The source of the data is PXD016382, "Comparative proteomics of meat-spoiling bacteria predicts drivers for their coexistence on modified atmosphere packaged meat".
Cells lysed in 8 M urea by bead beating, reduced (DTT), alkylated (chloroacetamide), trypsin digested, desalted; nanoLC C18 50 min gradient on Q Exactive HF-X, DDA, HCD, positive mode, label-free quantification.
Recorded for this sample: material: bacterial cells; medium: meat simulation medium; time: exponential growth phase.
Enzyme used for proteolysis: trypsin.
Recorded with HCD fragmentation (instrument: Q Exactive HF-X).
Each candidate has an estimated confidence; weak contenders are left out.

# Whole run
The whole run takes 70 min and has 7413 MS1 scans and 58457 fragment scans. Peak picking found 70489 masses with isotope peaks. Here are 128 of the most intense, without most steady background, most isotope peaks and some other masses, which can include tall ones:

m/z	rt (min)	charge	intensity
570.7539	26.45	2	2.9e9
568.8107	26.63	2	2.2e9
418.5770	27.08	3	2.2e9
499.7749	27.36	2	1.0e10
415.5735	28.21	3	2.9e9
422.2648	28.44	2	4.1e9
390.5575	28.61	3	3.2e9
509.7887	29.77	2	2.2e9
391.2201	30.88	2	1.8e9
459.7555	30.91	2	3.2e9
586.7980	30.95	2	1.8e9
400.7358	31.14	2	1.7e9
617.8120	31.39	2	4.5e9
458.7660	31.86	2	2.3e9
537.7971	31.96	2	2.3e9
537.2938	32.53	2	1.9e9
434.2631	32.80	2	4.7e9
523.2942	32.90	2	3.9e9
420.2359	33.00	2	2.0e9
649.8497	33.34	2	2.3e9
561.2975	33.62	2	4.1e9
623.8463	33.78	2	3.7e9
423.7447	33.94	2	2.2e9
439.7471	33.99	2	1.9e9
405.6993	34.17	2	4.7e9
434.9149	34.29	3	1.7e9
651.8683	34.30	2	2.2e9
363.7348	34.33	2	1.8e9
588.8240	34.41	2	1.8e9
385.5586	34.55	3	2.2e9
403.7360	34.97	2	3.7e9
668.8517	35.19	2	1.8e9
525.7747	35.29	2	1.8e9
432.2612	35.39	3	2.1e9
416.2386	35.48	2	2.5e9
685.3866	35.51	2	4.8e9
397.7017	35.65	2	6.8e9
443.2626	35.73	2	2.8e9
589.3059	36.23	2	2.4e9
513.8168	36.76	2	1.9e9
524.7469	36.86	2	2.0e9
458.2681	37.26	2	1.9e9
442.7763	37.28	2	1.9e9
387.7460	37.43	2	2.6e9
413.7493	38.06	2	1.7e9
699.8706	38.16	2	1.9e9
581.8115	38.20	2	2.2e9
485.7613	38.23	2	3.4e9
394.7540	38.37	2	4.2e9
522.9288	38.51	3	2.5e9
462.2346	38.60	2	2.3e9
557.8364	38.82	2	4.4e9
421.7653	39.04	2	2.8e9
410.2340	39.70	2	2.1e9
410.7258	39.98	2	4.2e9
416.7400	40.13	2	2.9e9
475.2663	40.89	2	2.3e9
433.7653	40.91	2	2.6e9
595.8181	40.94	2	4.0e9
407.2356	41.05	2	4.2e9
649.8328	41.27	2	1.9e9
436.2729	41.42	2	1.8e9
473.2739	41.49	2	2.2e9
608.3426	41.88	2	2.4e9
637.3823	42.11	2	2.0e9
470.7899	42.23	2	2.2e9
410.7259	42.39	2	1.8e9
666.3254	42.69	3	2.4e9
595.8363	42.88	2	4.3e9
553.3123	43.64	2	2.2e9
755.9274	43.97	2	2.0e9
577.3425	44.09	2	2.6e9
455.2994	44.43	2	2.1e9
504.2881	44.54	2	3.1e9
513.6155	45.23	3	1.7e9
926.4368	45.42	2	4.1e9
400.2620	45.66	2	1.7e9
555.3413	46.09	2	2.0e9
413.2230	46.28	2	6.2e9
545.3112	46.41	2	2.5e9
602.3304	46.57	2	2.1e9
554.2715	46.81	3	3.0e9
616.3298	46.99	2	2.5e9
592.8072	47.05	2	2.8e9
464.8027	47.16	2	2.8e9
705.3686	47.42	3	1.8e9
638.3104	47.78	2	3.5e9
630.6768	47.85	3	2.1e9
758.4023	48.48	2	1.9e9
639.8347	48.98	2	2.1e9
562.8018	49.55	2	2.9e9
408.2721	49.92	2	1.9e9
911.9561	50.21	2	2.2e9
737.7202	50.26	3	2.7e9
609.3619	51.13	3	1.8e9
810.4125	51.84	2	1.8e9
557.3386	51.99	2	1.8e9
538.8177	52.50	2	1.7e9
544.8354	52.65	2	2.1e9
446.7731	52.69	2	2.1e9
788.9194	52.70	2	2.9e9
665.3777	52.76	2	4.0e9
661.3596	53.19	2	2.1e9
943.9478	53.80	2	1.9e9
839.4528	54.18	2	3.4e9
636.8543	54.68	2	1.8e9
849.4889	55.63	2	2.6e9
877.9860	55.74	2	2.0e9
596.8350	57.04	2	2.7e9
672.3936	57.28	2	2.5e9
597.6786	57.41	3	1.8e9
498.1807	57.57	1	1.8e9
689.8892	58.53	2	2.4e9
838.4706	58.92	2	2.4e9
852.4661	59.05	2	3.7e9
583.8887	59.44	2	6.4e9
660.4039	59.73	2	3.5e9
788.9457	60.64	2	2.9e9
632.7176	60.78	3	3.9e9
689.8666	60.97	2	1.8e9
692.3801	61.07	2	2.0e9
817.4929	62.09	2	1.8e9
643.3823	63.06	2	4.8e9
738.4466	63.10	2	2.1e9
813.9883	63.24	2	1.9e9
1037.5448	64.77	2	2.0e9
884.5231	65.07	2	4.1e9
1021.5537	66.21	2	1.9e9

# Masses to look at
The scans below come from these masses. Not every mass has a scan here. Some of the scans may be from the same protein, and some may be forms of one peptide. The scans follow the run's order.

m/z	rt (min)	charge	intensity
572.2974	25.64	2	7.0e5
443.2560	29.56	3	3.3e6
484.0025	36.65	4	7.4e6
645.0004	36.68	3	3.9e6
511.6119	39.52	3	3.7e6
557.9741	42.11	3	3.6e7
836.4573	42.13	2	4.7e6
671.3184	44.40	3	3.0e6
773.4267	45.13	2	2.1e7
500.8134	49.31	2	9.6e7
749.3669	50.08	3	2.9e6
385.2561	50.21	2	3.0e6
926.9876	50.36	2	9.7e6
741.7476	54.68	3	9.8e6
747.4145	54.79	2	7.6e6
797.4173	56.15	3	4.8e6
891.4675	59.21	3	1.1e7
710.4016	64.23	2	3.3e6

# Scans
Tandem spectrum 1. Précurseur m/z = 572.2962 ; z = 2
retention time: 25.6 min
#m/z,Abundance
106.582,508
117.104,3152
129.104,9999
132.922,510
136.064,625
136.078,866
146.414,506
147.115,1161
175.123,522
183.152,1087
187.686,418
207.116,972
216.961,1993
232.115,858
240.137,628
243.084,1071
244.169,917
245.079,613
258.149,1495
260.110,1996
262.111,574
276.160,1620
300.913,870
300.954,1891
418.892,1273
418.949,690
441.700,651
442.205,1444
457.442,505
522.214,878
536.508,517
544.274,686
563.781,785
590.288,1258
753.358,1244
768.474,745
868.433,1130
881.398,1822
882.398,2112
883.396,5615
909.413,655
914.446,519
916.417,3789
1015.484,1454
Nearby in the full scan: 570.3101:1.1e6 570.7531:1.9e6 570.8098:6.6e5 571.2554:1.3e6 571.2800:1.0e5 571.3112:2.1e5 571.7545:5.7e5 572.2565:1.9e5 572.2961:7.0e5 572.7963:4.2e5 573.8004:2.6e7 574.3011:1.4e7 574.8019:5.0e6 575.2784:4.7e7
Call: KVYYGAADEK - confident, 99%
Protein: tRNA-specific adenosine deaminase (tadA, A0A1D2KF45)
Annotation:
- y1-H2O, 129.104
- immonium Y, 136.078
- y1, 147.115
- y2-H2O, 258.149
- y2, 276.160
- precursor-NH3(2+), 563.781
- y6, 590.288
- y7, 753.358
- b8, 868.433
- y8, 916.417
- y9, 1015.484

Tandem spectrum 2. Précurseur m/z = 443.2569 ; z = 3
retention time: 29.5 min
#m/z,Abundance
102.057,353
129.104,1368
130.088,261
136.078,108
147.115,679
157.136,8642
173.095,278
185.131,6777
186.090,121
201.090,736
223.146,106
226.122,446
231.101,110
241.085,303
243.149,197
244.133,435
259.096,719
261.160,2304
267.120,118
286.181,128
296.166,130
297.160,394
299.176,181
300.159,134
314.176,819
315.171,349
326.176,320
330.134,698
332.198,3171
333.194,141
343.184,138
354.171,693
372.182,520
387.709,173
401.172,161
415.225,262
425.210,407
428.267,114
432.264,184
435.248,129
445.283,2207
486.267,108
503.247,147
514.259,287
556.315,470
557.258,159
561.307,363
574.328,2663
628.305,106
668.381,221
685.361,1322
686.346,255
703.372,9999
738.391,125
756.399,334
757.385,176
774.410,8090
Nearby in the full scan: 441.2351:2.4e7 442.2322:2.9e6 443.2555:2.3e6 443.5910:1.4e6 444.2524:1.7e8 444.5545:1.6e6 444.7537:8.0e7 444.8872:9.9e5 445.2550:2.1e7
Call: KPLSNQVEVTGR - tentative, 60%; KPLSQNVEVTGR - doubtful, 5%
The peaks leave doubt about the order of one residue pair.
Protein: N-acetyltransferase domain-containing protein (BTBSAS_20130, A0A2X0R2E7), if the peptide is right
Annotation for the leading candidate:
- b6-NH3(2+), 326.176
- y3, 333.194
- y4-NH3, 415.225
- y4, 432.264
- y5, 561.307
- b6, 668.381

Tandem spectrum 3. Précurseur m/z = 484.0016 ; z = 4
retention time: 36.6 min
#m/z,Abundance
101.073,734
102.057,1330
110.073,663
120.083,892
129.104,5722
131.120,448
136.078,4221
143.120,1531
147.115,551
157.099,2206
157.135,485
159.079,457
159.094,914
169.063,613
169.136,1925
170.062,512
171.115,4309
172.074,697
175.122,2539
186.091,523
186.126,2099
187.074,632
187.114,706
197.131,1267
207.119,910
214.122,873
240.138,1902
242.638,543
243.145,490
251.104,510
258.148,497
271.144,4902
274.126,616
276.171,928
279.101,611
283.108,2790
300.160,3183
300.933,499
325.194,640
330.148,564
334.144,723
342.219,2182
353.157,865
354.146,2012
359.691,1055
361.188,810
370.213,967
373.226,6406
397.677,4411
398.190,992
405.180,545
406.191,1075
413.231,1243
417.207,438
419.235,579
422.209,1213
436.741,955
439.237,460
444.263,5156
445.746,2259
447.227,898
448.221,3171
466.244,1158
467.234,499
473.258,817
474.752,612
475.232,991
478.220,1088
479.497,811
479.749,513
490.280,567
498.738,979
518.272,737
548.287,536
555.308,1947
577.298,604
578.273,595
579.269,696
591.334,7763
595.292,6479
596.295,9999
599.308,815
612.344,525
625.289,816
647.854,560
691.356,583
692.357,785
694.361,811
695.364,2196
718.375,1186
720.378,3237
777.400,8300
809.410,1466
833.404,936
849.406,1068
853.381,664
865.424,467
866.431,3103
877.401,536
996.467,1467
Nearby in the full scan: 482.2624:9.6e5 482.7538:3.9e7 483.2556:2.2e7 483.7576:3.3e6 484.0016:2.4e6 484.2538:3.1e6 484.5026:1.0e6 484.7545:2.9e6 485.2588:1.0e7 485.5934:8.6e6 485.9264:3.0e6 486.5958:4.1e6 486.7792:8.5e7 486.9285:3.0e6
Call: QGNAIEKPVYDYAAHTR - confident, 99%
Protein: Uridine kinase (udk, A0A1D2KAC8)
Annotation:
- a1, 101.073
- immonium E, 102.057
- immonium H, 110.073
- immonium Y, 136.078
- b2-NH3, 169.063
- y1, 175.122
- b2, 186.091
- y3(2+), 207.119
- y4(2+), 242.638
- y2, 276.171
- b3-NH3, 283.108
- b4-NH3, 354.146
- y6(2+), 359.691
- y3, 413.231
- y7(2+), 417.207
- b5-H2O, 466.244
- b5-NH3, 467.234
- precursor-H2O(4+), 479.497
- precursor-NH3(4+), 479.749
- y8(2+), 498.738
- y5, 555.308
- b6-H2O, 595.292
- b11-H2O(2+), 599.308
- y6, 718.375
- y7, 833.404
- y8, 996.467
Likely interfering peptide: VGNVFSADR (2+, m/z 482.76): b2 157.099, b3 271.144, y3 361.188, b4 370.213, y4 448.221, y6 694.361, y8 865.424

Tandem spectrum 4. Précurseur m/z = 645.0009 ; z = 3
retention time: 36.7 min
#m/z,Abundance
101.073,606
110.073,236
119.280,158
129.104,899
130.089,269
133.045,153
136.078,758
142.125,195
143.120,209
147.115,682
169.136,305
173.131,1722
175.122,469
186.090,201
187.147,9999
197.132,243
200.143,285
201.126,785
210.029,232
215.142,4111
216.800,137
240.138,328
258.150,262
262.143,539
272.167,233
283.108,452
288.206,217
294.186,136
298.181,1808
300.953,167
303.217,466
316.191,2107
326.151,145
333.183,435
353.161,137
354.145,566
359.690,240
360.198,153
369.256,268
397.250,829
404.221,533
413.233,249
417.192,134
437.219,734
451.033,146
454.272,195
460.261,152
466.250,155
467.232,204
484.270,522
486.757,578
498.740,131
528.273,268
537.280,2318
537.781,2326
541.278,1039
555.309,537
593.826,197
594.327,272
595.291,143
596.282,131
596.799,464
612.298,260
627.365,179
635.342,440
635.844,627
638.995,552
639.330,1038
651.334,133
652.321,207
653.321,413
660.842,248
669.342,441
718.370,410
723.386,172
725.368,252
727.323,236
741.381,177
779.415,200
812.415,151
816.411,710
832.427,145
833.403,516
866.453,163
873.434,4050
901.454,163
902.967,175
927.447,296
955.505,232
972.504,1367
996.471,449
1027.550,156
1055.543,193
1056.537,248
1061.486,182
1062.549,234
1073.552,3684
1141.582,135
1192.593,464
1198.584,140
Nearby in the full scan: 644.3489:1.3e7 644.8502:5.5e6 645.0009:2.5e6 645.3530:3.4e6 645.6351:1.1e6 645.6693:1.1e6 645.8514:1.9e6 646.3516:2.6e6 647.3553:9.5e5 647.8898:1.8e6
Same neutral mass as scan 3, in a different charge state and at about the same time. Recurring here: that scan's y1, y3, y5, y6, y6(2+), y7, y8 and y8(2+).
Call: QGNAIEKPVYDYAAHTR - confident, 99%
Protein: Uridine kinase (udk, A0A1D2KAC8)
Annotation:
- a1, 101.073
- immonium H, 110.073
- immonium Y, 136.078
- y1, 175.122
- b2, 186.090
- b3-NH3, 283.108
- b4-H2O, 353.161
- b4-NH3, 354.145
- y6(2+), 359.690
- y3, 413.233
- b9-H2O(2+), 460.261
- b5-H2O, 466.250
- b5-NH3, 467.232
- y4, 484.270
- y8(2+), 498.740
- y5, 555.309
- b6-H2O, 595.291
- b6-NH3, 596.282
- y10(2+), 596.799
- precursor-H2O(3+), 638.995
- precursor-NH3(3+), 639.330
- y11(2+), 660.842
- y6, 718.370
- b7-H2O, 723.386
- b13(2+), 725.368
- y7, 833.403
- y16(2+), 902.967
- y8, 996.471
- y10, 1192.593
- b11-NH3, 1198.584
Likely interfering peptide: TITVGFQHAADK (2+, m/z 644.35): y1 147.115, b2 215.142, y2 262.143, b3 316.191, y3 333.183, y4 404.221, y5 541.278, y6 669.342, y7 816.411, y8 873.434, y9 972.504, y10 1073.552, b11 1141.582

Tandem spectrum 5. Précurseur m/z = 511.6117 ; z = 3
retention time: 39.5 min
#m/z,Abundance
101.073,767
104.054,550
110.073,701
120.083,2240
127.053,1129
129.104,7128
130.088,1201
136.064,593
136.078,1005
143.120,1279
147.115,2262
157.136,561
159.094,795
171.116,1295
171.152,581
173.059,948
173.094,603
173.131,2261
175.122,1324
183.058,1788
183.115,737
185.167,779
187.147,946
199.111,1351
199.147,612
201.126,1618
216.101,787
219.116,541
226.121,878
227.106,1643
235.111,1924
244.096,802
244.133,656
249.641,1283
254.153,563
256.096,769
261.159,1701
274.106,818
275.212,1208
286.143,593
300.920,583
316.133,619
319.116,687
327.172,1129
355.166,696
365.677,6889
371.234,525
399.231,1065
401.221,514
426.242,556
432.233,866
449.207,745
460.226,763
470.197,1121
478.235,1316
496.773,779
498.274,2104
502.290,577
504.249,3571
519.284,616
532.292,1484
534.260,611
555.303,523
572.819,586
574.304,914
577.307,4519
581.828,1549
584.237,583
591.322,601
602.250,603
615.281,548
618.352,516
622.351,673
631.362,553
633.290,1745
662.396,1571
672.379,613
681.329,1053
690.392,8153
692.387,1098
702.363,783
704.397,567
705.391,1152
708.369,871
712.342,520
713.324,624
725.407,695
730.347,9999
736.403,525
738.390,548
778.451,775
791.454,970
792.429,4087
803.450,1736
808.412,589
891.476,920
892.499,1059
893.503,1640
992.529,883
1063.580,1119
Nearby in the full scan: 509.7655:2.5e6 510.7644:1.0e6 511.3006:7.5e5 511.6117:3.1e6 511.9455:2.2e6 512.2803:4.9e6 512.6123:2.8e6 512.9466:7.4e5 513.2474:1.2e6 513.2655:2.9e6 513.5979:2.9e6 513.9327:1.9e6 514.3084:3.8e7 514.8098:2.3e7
Call: KYADVIIPEGGENK - confident, 99%
Protein: Uridine kinase (udk, A0A1D2KAC8)
Annotation:
- y1-H2O, 129.104
- y1-NH3, 130.088
- immonium Y, 136.078
- y1, 147.115
- internal EGG, 244.096
- y2-NH3, 244.133
- y2, 261.159
- internal ADV, 286.143
- y7(2+), 365.677
- internal ADVI, 399.231
- internal YADV, 449.207
- b4-H2O, 460.226
- internal PEGGE, 470.197
- b4, 478.235
- y5, 504.249
- b5, 577.307
- internal PEGGEN, 584.237
- y6-H2O, 615.281
- y6, 633.290
- a6, 662.396
- b6-H2O, 672.379
- b6, 690.392
- y7-H2O, 712.342
- y7-NH3, 713.324
- y7, 730.347
Likely interfering peptide: GDTVVATVSSVEDKK (3+, m/z 512.28): b2 173.059, b3 274.106, y2 275.212, y4 519.284, y5 618.352, y6 705.391, y10 1063.580

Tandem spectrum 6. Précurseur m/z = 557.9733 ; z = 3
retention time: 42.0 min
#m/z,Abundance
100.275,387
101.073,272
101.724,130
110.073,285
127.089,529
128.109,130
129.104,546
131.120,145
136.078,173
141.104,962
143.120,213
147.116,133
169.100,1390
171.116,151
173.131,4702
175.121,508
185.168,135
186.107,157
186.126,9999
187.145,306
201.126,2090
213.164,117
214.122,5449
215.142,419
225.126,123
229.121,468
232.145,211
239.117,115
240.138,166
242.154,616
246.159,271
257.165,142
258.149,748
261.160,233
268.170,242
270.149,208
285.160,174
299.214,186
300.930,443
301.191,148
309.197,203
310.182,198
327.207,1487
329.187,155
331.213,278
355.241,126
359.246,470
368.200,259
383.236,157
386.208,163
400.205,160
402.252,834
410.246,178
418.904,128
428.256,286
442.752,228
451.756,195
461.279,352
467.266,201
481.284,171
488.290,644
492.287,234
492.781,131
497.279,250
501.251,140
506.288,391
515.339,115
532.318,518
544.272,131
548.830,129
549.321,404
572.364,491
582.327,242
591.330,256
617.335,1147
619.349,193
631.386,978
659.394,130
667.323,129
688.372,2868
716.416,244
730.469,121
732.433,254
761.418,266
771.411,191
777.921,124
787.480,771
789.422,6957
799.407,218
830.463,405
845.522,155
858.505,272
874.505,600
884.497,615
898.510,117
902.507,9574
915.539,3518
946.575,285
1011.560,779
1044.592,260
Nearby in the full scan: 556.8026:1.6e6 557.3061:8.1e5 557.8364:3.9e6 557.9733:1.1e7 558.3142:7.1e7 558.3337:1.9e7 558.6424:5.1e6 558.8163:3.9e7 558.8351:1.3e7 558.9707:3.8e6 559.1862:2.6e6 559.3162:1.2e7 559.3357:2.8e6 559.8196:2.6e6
Call: VEYVHTINGSGLAVGR - fairly confident, 90%
Protein: Serine--tRNA ligase (serS, A0A1D2L135)
Annotation:
- immonium H, 110.073
- immonium Y, 136.078
- y1, 175.121
- a2, 201.126
- b2, 229.121
- y2, 232.145
- y3, 331.213
- y4, 402.252
- y5, 515.339
- y6, 572.364
- y12-H2O(2+), 582.327
- y12(2+), 591.330
- y7, 659.394
- y8, 716.416
- y15-H2O(2+), 777.921
- y9, 830.463
- y11, 1044.592
Likely interfering peptide: NVLTAEEIAR (2+, m/z 558.31): b2 214.122, y2 246.159, b3 327.207, y3 359.246, b4 428.256, y4 488.290, y5 617.335, y6 688.372, y7 789.422, y8 902.507

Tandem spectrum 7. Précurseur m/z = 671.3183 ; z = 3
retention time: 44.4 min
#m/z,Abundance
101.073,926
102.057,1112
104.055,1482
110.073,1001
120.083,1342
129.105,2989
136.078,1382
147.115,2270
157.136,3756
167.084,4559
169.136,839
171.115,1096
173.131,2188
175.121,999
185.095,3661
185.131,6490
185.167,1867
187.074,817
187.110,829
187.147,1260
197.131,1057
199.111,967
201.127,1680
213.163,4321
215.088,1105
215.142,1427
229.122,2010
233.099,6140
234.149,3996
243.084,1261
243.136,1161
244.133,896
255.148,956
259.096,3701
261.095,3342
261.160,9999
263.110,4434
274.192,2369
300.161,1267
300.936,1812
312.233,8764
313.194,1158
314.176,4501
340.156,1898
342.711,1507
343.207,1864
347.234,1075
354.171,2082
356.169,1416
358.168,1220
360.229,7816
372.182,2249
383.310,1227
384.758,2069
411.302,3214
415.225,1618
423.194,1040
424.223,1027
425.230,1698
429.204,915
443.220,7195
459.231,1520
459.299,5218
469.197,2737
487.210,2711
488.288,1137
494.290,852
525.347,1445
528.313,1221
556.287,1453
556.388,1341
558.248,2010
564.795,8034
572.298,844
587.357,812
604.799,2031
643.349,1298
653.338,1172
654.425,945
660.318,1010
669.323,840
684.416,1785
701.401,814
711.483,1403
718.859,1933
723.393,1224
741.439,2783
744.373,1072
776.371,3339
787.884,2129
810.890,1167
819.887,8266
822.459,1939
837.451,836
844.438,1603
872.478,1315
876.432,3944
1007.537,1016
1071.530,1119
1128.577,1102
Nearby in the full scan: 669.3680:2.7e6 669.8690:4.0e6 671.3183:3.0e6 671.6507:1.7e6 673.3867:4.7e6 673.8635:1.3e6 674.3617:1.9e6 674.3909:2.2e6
Call: EMLSDVEHSM[Oxidation]TQNFISK - confident, 99%
Protein: Hydrolase (CNY62_07145, A0A1D2LG34)
Annotation:
- immonium Q, 101.073
- a1, 102.057
- immonium M, 104.055
- immonium H, 110.073
- immonium F, 120.083
- y1-H2O, 129.105
- y1, 147.115
- a2, 233.099
- y2, 234.149
- b2-H2O, 243.084
- b2, 261.095
- y3, 347.234
- b3-H2O, 356.169
- internal LSDV, 415.225
- y10(2+), 604.799
- y11-H2O(2+), 660.318
- y11(2+), 669.323
- y12(2+), 718.859
- y13-CH4SO(2+), 744.373
- y13(2+), 776.371
- y14-CH4SO(2+), 787.884
- y14(2+), 819.887
- y7, 837.451
- y15(2+), 876.432
- y9-CH4SO, 1007.537
- y9, 1071.530

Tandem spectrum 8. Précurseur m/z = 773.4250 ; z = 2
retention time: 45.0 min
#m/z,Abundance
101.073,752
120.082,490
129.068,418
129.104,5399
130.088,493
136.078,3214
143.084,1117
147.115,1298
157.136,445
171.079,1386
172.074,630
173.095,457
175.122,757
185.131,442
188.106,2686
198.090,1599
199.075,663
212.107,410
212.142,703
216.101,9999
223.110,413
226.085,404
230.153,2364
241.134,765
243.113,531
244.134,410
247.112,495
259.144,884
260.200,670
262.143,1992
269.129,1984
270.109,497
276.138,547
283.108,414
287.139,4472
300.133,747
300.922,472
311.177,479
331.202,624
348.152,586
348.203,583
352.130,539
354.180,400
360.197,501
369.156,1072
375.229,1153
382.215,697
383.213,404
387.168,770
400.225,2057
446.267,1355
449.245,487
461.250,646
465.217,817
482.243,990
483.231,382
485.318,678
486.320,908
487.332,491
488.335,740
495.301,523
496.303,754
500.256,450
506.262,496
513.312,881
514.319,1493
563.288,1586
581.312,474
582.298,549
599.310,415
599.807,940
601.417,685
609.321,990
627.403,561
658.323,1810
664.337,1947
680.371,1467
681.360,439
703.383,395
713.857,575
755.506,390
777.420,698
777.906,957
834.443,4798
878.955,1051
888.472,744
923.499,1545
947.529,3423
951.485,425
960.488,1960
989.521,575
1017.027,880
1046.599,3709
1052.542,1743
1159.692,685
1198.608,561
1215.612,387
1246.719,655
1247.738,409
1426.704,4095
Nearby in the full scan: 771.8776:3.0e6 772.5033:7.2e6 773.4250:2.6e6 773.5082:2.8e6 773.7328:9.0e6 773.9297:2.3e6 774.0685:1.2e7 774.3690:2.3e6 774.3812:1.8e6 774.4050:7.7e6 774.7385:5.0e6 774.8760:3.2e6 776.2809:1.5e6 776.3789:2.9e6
Call: GNQSIVIGITGGTGSGK - confident, 99%
Protein: Uridine kinase (udk, A0A1D2KAC8)
Annotation:
- immonium Q, 101.073
- y1-H2O, 129.104
- y1-NH3, 130.088
- y1, 147.115
- b2, 172.074
- internal TGG-H2O, 198.090
- internal TGG, 216.101
- b3-NH3, 283.108
- b3, 300.133
- b4-H2O, 369.156
- b4, 387.168
- y5, 449.245
- b5-H2O, 482.243
- b5-NH3, 483.231
- b5, 500.256
- y6, 506.262
- y7, 563.288
- b6-H2O, 581.312
- b6-NH3, 582.298
- y8, 664.337
- y9, 777.420
- y10, 834.443
- y11, 947.529
- y12, 1046.599
- y13, 1159.692
- y14, 1246.719

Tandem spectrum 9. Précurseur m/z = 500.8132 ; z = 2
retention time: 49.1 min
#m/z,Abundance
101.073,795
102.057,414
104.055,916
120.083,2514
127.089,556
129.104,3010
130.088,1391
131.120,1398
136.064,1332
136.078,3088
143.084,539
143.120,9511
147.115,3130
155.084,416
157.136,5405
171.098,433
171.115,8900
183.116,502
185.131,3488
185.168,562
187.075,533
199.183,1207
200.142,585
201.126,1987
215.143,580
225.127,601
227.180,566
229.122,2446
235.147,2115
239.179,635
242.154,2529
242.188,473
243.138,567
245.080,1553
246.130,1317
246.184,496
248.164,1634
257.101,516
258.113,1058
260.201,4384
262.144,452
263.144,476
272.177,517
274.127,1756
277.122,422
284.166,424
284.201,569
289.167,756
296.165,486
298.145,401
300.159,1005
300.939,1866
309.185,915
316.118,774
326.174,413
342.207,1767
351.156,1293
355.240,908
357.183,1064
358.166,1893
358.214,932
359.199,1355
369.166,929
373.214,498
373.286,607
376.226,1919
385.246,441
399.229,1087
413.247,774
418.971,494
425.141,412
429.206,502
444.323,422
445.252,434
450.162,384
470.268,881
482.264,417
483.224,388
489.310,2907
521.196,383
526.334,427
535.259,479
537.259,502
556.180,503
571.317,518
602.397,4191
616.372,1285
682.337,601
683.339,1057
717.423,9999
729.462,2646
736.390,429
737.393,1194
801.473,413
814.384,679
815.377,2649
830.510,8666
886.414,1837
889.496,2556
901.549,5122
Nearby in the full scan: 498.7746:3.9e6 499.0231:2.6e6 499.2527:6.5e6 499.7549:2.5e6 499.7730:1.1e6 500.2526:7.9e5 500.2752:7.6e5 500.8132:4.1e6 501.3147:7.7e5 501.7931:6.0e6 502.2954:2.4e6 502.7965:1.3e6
Call: VAIDLLQTK - confident, 99%
Protein: Uridine kinase (udk, A0A1D2KAC8)
Annotation:
- immonium Q, 101.073
- y1-H2O, 129.104
- y1-NH3, 130.088
- a2, 143.120
- y1, 147.115
- b2, 171.115
- y2, 248.164
- b3, 284.201
- internal AID, 300.159
- internal IDL, 342.207
- internal LLQ, 355.240
- y3-H2O, 358.214
- y3-NH3, 359.199
- y3, 376.226
- b4, 399.229
- internal AIDL, 413.247
- internal DLLQ, 470.268
- y4, 489.310
- y5, 602.397
- y6, 717.423
- y7, 830.510
- y8, 901.549

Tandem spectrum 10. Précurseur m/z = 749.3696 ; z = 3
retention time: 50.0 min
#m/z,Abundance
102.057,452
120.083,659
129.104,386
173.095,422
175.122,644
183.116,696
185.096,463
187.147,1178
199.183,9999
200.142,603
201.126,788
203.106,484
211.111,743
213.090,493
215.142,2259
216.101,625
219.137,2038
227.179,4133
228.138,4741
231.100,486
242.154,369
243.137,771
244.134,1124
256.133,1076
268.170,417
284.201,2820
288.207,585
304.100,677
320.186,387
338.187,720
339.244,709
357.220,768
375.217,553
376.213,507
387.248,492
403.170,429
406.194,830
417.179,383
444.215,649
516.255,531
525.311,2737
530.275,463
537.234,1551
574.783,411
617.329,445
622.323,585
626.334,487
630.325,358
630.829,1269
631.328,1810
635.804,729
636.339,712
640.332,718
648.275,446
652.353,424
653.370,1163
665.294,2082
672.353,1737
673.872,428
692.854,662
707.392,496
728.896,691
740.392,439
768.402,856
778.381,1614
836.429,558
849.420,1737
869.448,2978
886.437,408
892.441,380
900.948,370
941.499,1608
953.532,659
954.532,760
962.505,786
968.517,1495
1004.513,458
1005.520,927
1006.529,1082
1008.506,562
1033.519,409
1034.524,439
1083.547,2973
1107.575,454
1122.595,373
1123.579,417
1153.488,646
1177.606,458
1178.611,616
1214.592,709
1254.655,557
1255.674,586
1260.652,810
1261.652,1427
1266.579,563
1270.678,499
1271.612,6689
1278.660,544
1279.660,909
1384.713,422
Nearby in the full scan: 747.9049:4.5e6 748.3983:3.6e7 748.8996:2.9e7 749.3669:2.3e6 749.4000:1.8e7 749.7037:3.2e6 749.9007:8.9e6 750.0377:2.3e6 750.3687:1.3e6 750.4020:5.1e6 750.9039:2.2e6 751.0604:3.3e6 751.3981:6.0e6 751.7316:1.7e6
Call: ETSQEATSHAEILAIQMAC[Carbamidomethyl]R - fairly confident, 90%
Protein: tRNA-specific adenosine deaminase (tadA, A0A1D2KF45)
Annotation:
- a1, 102.057
- y1, 175.122
- a2, 203.106
- b2-H2O, 213.090
- b2, 231.100
- y3, 406.194
- y4, 537.234
- y5-NH3, 648.275
- y5, 665.294
- y6, 778.381
- y15(2+), 836.429
- y7, 849.420
- y16-NH3(2+), 892.441
- y16(2+), 900.948
- y8, 962.505
- y18(2+), 1008.506
- b11-H2O, 1153.488
- b12-H2O, 1266.579

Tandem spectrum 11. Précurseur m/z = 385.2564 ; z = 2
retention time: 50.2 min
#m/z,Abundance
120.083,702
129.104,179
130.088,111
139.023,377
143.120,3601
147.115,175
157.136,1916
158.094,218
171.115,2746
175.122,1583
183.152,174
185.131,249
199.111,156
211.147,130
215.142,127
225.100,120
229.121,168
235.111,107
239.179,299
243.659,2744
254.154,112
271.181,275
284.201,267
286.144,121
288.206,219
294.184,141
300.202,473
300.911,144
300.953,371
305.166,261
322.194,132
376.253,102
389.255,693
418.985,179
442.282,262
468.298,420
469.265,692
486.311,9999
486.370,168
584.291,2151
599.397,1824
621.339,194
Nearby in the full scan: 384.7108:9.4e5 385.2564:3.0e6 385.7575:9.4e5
Call: GLLPTLR - confident, 98%
Protein: 1-deoxy-D-xylulose 5-phosphate reductoisomerase (dxr, A0A1D2L3K1)
Annotation:
- a2, 143.120
- y1-NH3, 158.094
- b2, 171.115
- y1, 175.122
- internal LP-CO, 183.152
- internal PT, 199.111
- internal LP, 211.147
- internal TL, 215.142
- y4(2+), 243.659
- y2-NH3, 271.181
- b3, 284.201
- y2, 288.206
- y5(2+), 300.202
- precursor-H2O(2+), 376.253
- y3, 389.255
- y4-H2O, 468.298
- y4, 486.311
- y5, 599.397

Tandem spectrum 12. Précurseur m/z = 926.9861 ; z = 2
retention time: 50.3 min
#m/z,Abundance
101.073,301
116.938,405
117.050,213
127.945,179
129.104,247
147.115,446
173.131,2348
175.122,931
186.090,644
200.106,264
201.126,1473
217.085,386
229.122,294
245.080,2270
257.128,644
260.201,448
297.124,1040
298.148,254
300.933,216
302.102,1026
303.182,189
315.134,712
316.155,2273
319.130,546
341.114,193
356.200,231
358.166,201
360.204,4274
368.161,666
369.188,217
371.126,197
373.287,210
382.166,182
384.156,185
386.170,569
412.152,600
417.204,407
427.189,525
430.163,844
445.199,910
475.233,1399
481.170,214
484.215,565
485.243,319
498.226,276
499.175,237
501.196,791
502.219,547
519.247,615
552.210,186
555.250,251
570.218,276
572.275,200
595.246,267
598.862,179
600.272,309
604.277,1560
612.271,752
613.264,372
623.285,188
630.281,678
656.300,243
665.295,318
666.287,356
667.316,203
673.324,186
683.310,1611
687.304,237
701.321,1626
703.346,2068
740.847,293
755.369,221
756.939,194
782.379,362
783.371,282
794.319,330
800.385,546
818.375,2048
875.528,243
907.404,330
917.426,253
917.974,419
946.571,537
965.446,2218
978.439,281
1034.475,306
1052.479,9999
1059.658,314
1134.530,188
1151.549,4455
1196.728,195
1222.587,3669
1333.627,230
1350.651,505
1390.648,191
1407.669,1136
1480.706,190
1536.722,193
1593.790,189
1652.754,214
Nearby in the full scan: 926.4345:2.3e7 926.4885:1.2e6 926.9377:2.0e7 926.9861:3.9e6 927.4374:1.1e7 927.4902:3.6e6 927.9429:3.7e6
Call: [Gln->pyro-Glu]-QNDASASHLATTTQALLK - fairly confident, 90%
Protein: Hydrolase (CNY62_07145, A0A1D2LG34)
Annotation:
- immonium Q, 101.073
- y1-H2O, 129.104
- y1, 147.115
- y2, 260.201
- b3, 341.114
- y3, 373.287
- a4, 384.156
- b4, 412.152
- b9-H2O(2+), 445.199
- b5-H2O, 481.170
- b6-H2O, 552.210
- y11(2+), 598.862
- b15(2+), 740.847
- y15(2+), 756.939
- b8, 794.319
- y8, 875.528
- b9, 907.404
- precursor-H2O(2+), 917.974
- y9, 946.571
- b10, 978.439
- y10, 1059.658
- y11, 1196.728
Likely interfering peptide: SLDEGQAVSFDVEDGQR (2+, m/z 926.43): y1 175.122, b2 201.126, y2 303.182, b3 316.155, y3 360.204, y4 475.233, b5 502.219, y5 604.277, b6 630.281, b7 701.321, y6 703.346, b8 800.385, y7 818.375, y8 965.446, y9 1052.479, y10 1151.549, y11 1222.587, y12 1350.651, y13 1407.669, y14 1536.722

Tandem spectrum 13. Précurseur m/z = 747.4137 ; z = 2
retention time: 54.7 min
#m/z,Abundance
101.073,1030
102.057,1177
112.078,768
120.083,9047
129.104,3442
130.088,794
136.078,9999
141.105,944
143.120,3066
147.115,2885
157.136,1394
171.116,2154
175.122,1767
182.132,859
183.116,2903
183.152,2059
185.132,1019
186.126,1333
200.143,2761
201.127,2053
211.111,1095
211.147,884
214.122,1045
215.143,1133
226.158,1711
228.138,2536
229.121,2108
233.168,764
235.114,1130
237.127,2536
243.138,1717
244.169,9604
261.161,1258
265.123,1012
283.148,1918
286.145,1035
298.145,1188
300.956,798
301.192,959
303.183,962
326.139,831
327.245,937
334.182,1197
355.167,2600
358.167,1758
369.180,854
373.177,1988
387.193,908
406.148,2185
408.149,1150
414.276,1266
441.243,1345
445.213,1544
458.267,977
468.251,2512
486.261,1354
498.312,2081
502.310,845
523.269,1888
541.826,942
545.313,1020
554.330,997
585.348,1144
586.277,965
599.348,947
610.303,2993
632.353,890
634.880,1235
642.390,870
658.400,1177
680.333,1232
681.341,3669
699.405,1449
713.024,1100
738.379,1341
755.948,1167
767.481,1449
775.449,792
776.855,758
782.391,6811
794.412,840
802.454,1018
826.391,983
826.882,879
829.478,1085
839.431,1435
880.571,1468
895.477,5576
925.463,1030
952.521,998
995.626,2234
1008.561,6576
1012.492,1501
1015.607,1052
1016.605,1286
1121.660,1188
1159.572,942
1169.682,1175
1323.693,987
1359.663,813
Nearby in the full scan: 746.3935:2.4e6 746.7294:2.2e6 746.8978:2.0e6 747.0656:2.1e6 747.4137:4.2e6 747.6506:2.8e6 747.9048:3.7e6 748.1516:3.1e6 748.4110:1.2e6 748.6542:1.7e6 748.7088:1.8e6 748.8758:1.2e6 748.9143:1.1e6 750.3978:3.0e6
Call: AVDSILLTASGGSFR - confident, 99%
Protein: 1-deoxy-D-xylulose 5-phosphate reductoisomerase (dxr, A0A1D2L3K1)
Annotation:
- immonium F, 120.083
- a2, 143.120
- b2, 171.116
- y1, 175.122
- b3, 286.145
- b4-H2O, 355.167
- b4, 373.177
- a5, 458.267
- b5-H2O, 468.251
- b5, 486.261
- y5, 523.269
- b6, 599.348
- y6, 610.303
- y7, 681.341
- y8, 782.391
- y9, 895.477
- y10, 1008.561
Likely interfering peptide: GIYFSMYELQNK (2+, m/z 746.87): y1 147.115, y2 261.161, b3 334.182, y6 794.412, y7 925.463, y8 1012.492

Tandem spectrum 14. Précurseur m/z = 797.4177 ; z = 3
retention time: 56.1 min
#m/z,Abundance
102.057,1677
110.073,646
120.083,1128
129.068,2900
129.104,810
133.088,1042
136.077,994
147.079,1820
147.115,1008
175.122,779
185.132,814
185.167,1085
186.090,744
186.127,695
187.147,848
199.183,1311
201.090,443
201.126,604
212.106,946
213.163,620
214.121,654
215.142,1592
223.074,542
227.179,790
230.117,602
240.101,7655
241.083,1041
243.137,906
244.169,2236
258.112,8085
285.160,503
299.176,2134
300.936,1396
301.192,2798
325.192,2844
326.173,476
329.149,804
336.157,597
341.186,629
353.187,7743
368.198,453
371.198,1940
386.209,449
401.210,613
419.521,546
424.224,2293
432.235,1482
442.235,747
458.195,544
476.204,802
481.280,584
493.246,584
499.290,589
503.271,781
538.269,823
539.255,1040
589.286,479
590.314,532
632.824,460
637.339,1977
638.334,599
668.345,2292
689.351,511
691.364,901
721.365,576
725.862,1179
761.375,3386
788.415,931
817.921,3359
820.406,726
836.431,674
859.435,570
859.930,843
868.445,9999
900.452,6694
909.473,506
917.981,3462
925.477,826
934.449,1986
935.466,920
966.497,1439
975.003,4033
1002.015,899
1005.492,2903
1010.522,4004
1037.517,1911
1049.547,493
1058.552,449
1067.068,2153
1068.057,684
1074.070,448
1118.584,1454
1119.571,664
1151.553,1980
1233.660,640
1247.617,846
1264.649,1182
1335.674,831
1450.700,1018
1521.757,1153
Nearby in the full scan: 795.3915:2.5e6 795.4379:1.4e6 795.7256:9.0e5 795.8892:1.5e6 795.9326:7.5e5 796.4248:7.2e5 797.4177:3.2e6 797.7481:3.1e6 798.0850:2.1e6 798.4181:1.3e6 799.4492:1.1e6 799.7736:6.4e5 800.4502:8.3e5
Call: EQLANVTLADALNHPNWAMGPK - confident, 99%
Protein: 1-deoxy-D-xylulose 5-phosphate reductoisomerase (dxr, A0A1D2L3K1)
Annotation:
- a1, 102.057
- immonium H, 110.073
- y1-H2O, 129.104
- y1, 147.115
- internal LA, 185.132
- internal AN, 186.090
- internal NV-CO, 186.127
- internal TL-CO, 187.147
- internal VT, 201.126
- internal PN, 212.106
- internal NV, 214.121
- internal TL, 215.142
- a2, 230.117
- b2-H2O, 240.101
- b2-NH3, 241.083
- y2, 244.169
- b2, 258.112
- internal ANV, 285.160
- internal LAN, 299.176
- y3, 301.192
- b3-H2O, 353.187
- b3, 371.198
- internal ANVT, 386.209
- internal TLAD, 401.210
- b4-H2O, 424.224
- y4, 432.235
- b4, 442.235
- y5, 503.271
- b5-H2O, 538.269
- b5-NH3, 539.255
- y11(2+), 632.824
- b6-H2O, 637.339
- y12(2+), 668.345
- y6, 689.351
- y13(2+), 725.862
- y14(2+), 761.375
- y15(2+), 817.921
- y16-H2O(2+), 859.435
- y16-NH3(2+), 859.930
- y16(2+), 868.445
- y8, 900.452
- y17-NH3(2+), 909.473
- y17(2+), 917.981
- b17-H2O(2+), 935.466
- y18-NH3(2+), 966.497
- y18(2+), 975.003
- y19-NH3(2+), 1002.015
- y19(2+), 1010.522
- y9, 1037.517
- y20-NH3(2+), 1058.552
- y20(2+), 1067.068
- y10, 1151.553
- y11-NH3, 1247.617
- y11, 1264.649
- y12, 1335.674
- y13, 1450.700
- y14, 1521.757

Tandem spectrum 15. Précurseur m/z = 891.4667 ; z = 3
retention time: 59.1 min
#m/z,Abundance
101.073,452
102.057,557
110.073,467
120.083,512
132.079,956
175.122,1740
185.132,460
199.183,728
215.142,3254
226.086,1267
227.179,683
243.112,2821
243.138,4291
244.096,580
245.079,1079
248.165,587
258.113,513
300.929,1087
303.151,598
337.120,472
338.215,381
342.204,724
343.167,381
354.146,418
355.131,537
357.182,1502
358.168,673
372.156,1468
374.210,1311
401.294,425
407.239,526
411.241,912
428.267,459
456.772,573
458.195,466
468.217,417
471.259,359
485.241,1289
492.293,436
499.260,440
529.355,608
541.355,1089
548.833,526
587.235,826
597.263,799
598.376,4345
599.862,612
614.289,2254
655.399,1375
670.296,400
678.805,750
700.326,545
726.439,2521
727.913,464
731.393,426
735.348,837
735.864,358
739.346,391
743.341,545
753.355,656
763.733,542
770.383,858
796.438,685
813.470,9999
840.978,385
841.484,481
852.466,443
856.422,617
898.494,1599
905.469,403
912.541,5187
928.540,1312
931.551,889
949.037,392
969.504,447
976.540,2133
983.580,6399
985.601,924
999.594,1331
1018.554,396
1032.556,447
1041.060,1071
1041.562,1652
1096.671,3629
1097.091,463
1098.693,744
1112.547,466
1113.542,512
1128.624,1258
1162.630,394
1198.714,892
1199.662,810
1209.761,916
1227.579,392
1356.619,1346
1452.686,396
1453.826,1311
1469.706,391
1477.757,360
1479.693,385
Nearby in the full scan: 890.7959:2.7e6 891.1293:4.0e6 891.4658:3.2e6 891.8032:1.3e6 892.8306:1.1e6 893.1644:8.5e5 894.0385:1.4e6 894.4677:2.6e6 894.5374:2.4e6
Call: IENQEGVDNIDEILKISDGLMVAR at M+1 - tentative, 45%; IENQEGVDN[Deamidated]IDEILKISDGLMVAR - doubtful, 15%
The 1 Da shift has two readings: isotope or deamidation.
Protein: Pyruvate kinase (pyk, A0AAW9JYQ7, Carnobacterium maltaromaticum), if the peptide is right
Annotation for the leading candidate:
- immonium Q, 101.073
- immonium E, 102.057
- y1, 175.122
- a2, 215.142
- b2, 243.138
- b3, 357.182
- b4-NH3, 468.217
- b4, 485.241
- b5-NH3, 597.263
- b5, 614.289
- b7-NH3, 753.355
- b7, 770.383
- b10, 1112.547
- b10+i, 1113.542
- b11, 1227.579
- b12, 1356.619
- b13-NH3, 1452.686
- b13, 1469.706

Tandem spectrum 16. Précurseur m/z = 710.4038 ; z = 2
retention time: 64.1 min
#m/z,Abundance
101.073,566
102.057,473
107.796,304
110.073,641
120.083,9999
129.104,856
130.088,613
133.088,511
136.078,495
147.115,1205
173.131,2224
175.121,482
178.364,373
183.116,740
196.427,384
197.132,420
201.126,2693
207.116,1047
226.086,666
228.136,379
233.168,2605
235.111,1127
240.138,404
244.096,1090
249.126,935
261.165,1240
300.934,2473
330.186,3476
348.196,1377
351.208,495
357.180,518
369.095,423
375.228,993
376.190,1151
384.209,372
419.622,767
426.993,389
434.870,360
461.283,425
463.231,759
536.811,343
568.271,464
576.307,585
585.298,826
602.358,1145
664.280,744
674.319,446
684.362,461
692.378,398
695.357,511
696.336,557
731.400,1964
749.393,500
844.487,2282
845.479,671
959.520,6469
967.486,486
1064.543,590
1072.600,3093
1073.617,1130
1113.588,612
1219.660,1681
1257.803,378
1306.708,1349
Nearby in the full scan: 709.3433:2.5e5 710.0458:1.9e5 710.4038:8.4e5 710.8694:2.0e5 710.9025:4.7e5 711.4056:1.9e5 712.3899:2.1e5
Call: ISFLDIENLVEK - confident, 99%
Protein: 1-deoxy-D-xylulose 5-phosphate reductoisomerase (dxr, A0A1D2L3K1)
Annotation:
- immonium E, 102.057
- immonium F, 120.083
- y1-H2O, 129.104
- y1-NH3, 130.088
- y1, 147.115
- a2, 173.131
- b2-H2O, 183.116
- b2, 201.126
- internal SF-CO, 207.116
- internal EN-H2O, 226.086
- internal NL, 228.136
- internal FL-CO, 233.168
- internal SF, 235.111
- internal EN, 244.096
- internal FL, 261.165
- b3-H2O, 330.186
- b3, 348.196
- internal IEN, 357.180
- y3, 375.228
- internal FLD, 376.190
- b4, 461.283
- y9(2+), 536.811
- b5, 576.307
- y5, 602.358
- y6, 731.400
- y7, 844.487
- y8, 959.520
- y9, 1072.600
- y10, 1219.660
- y11, 1306.708

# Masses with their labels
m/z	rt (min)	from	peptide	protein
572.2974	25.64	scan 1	KVYYGAADEK	tadA
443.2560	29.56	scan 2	KPLSNQVEVTGR (uncertain)	N-acetyltransferase domain-containing protein (A0A2X0R2E7), if the peptide is right
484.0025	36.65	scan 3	QGNAIEKPVYDYAAHTR	udk
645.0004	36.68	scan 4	QGNAIEKPVYDYAAHTR	udk
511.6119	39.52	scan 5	KYADVIIPEGGENK	udk
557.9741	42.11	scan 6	VEYVHTINGSGLAVGR	serS
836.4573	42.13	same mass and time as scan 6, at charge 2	VEYVHTINGSGLAVGR	serS
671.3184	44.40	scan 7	EMLSDVEHSM[Oxidation]TQNFISK	Hydrolase (A0A1D2LG34)
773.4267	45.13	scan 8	GNQSIVIGITGGTGSGK	udk
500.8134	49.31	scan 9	VAIDLLQTK	udk
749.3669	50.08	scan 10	ETSQEATSHAEILAIQMAC[Carbamidomethyl]R	tadA
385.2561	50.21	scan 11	GLLPTLR	dxr
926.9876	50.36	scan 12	[Gln->pyro-Glu]-QNDASASHLATTTQALLK	Hydrolase (A0A1D2LG34)
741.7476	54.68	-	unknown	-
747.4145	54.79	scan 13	AVDSILLTASGGSFR	dxr
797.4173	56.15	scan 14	EQLANVTLADALNHPNWAMGPK	dxr
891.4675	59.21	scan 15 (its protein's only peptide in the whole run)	IENQEGVDNIDEILKISDGLMVAR at M+1 (only a guess)	pyk, if the peptide is right (rests on one peptide)
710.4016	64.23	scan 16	ISFLDIENLVEK	dxr

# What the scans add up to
- Scans 1 and 10: 2 peptides of tRNA-specific adenosine deaminase (tadA, A0A1D2KF45). These scans cover residues 45-64 and 97-106 of its 166 residues.
- Scans 3, 4, 5, 8 and 9: 4 peptides of Uridine kinase (udk, A0A1D2KAC8). These scans cover residues 2-18, 79-95 and 178-200 of its 209 residues.
- Scans 7 and 12: 2 peptides of Hydrolase (CNY62_07145, A0A1D2LG34). These scans cover residues 90-106 and 192-209 of its 214 residues.
- Scans 11, 13, 14 and 16: 4 peptides of 1-deoxy-D-xylulose 5-phosphate reductoisomerase (dxr, A0A1D2L3K1). These scans cover residues 101-107, 162-176, 181-202 and 337-348 of its 379 residues.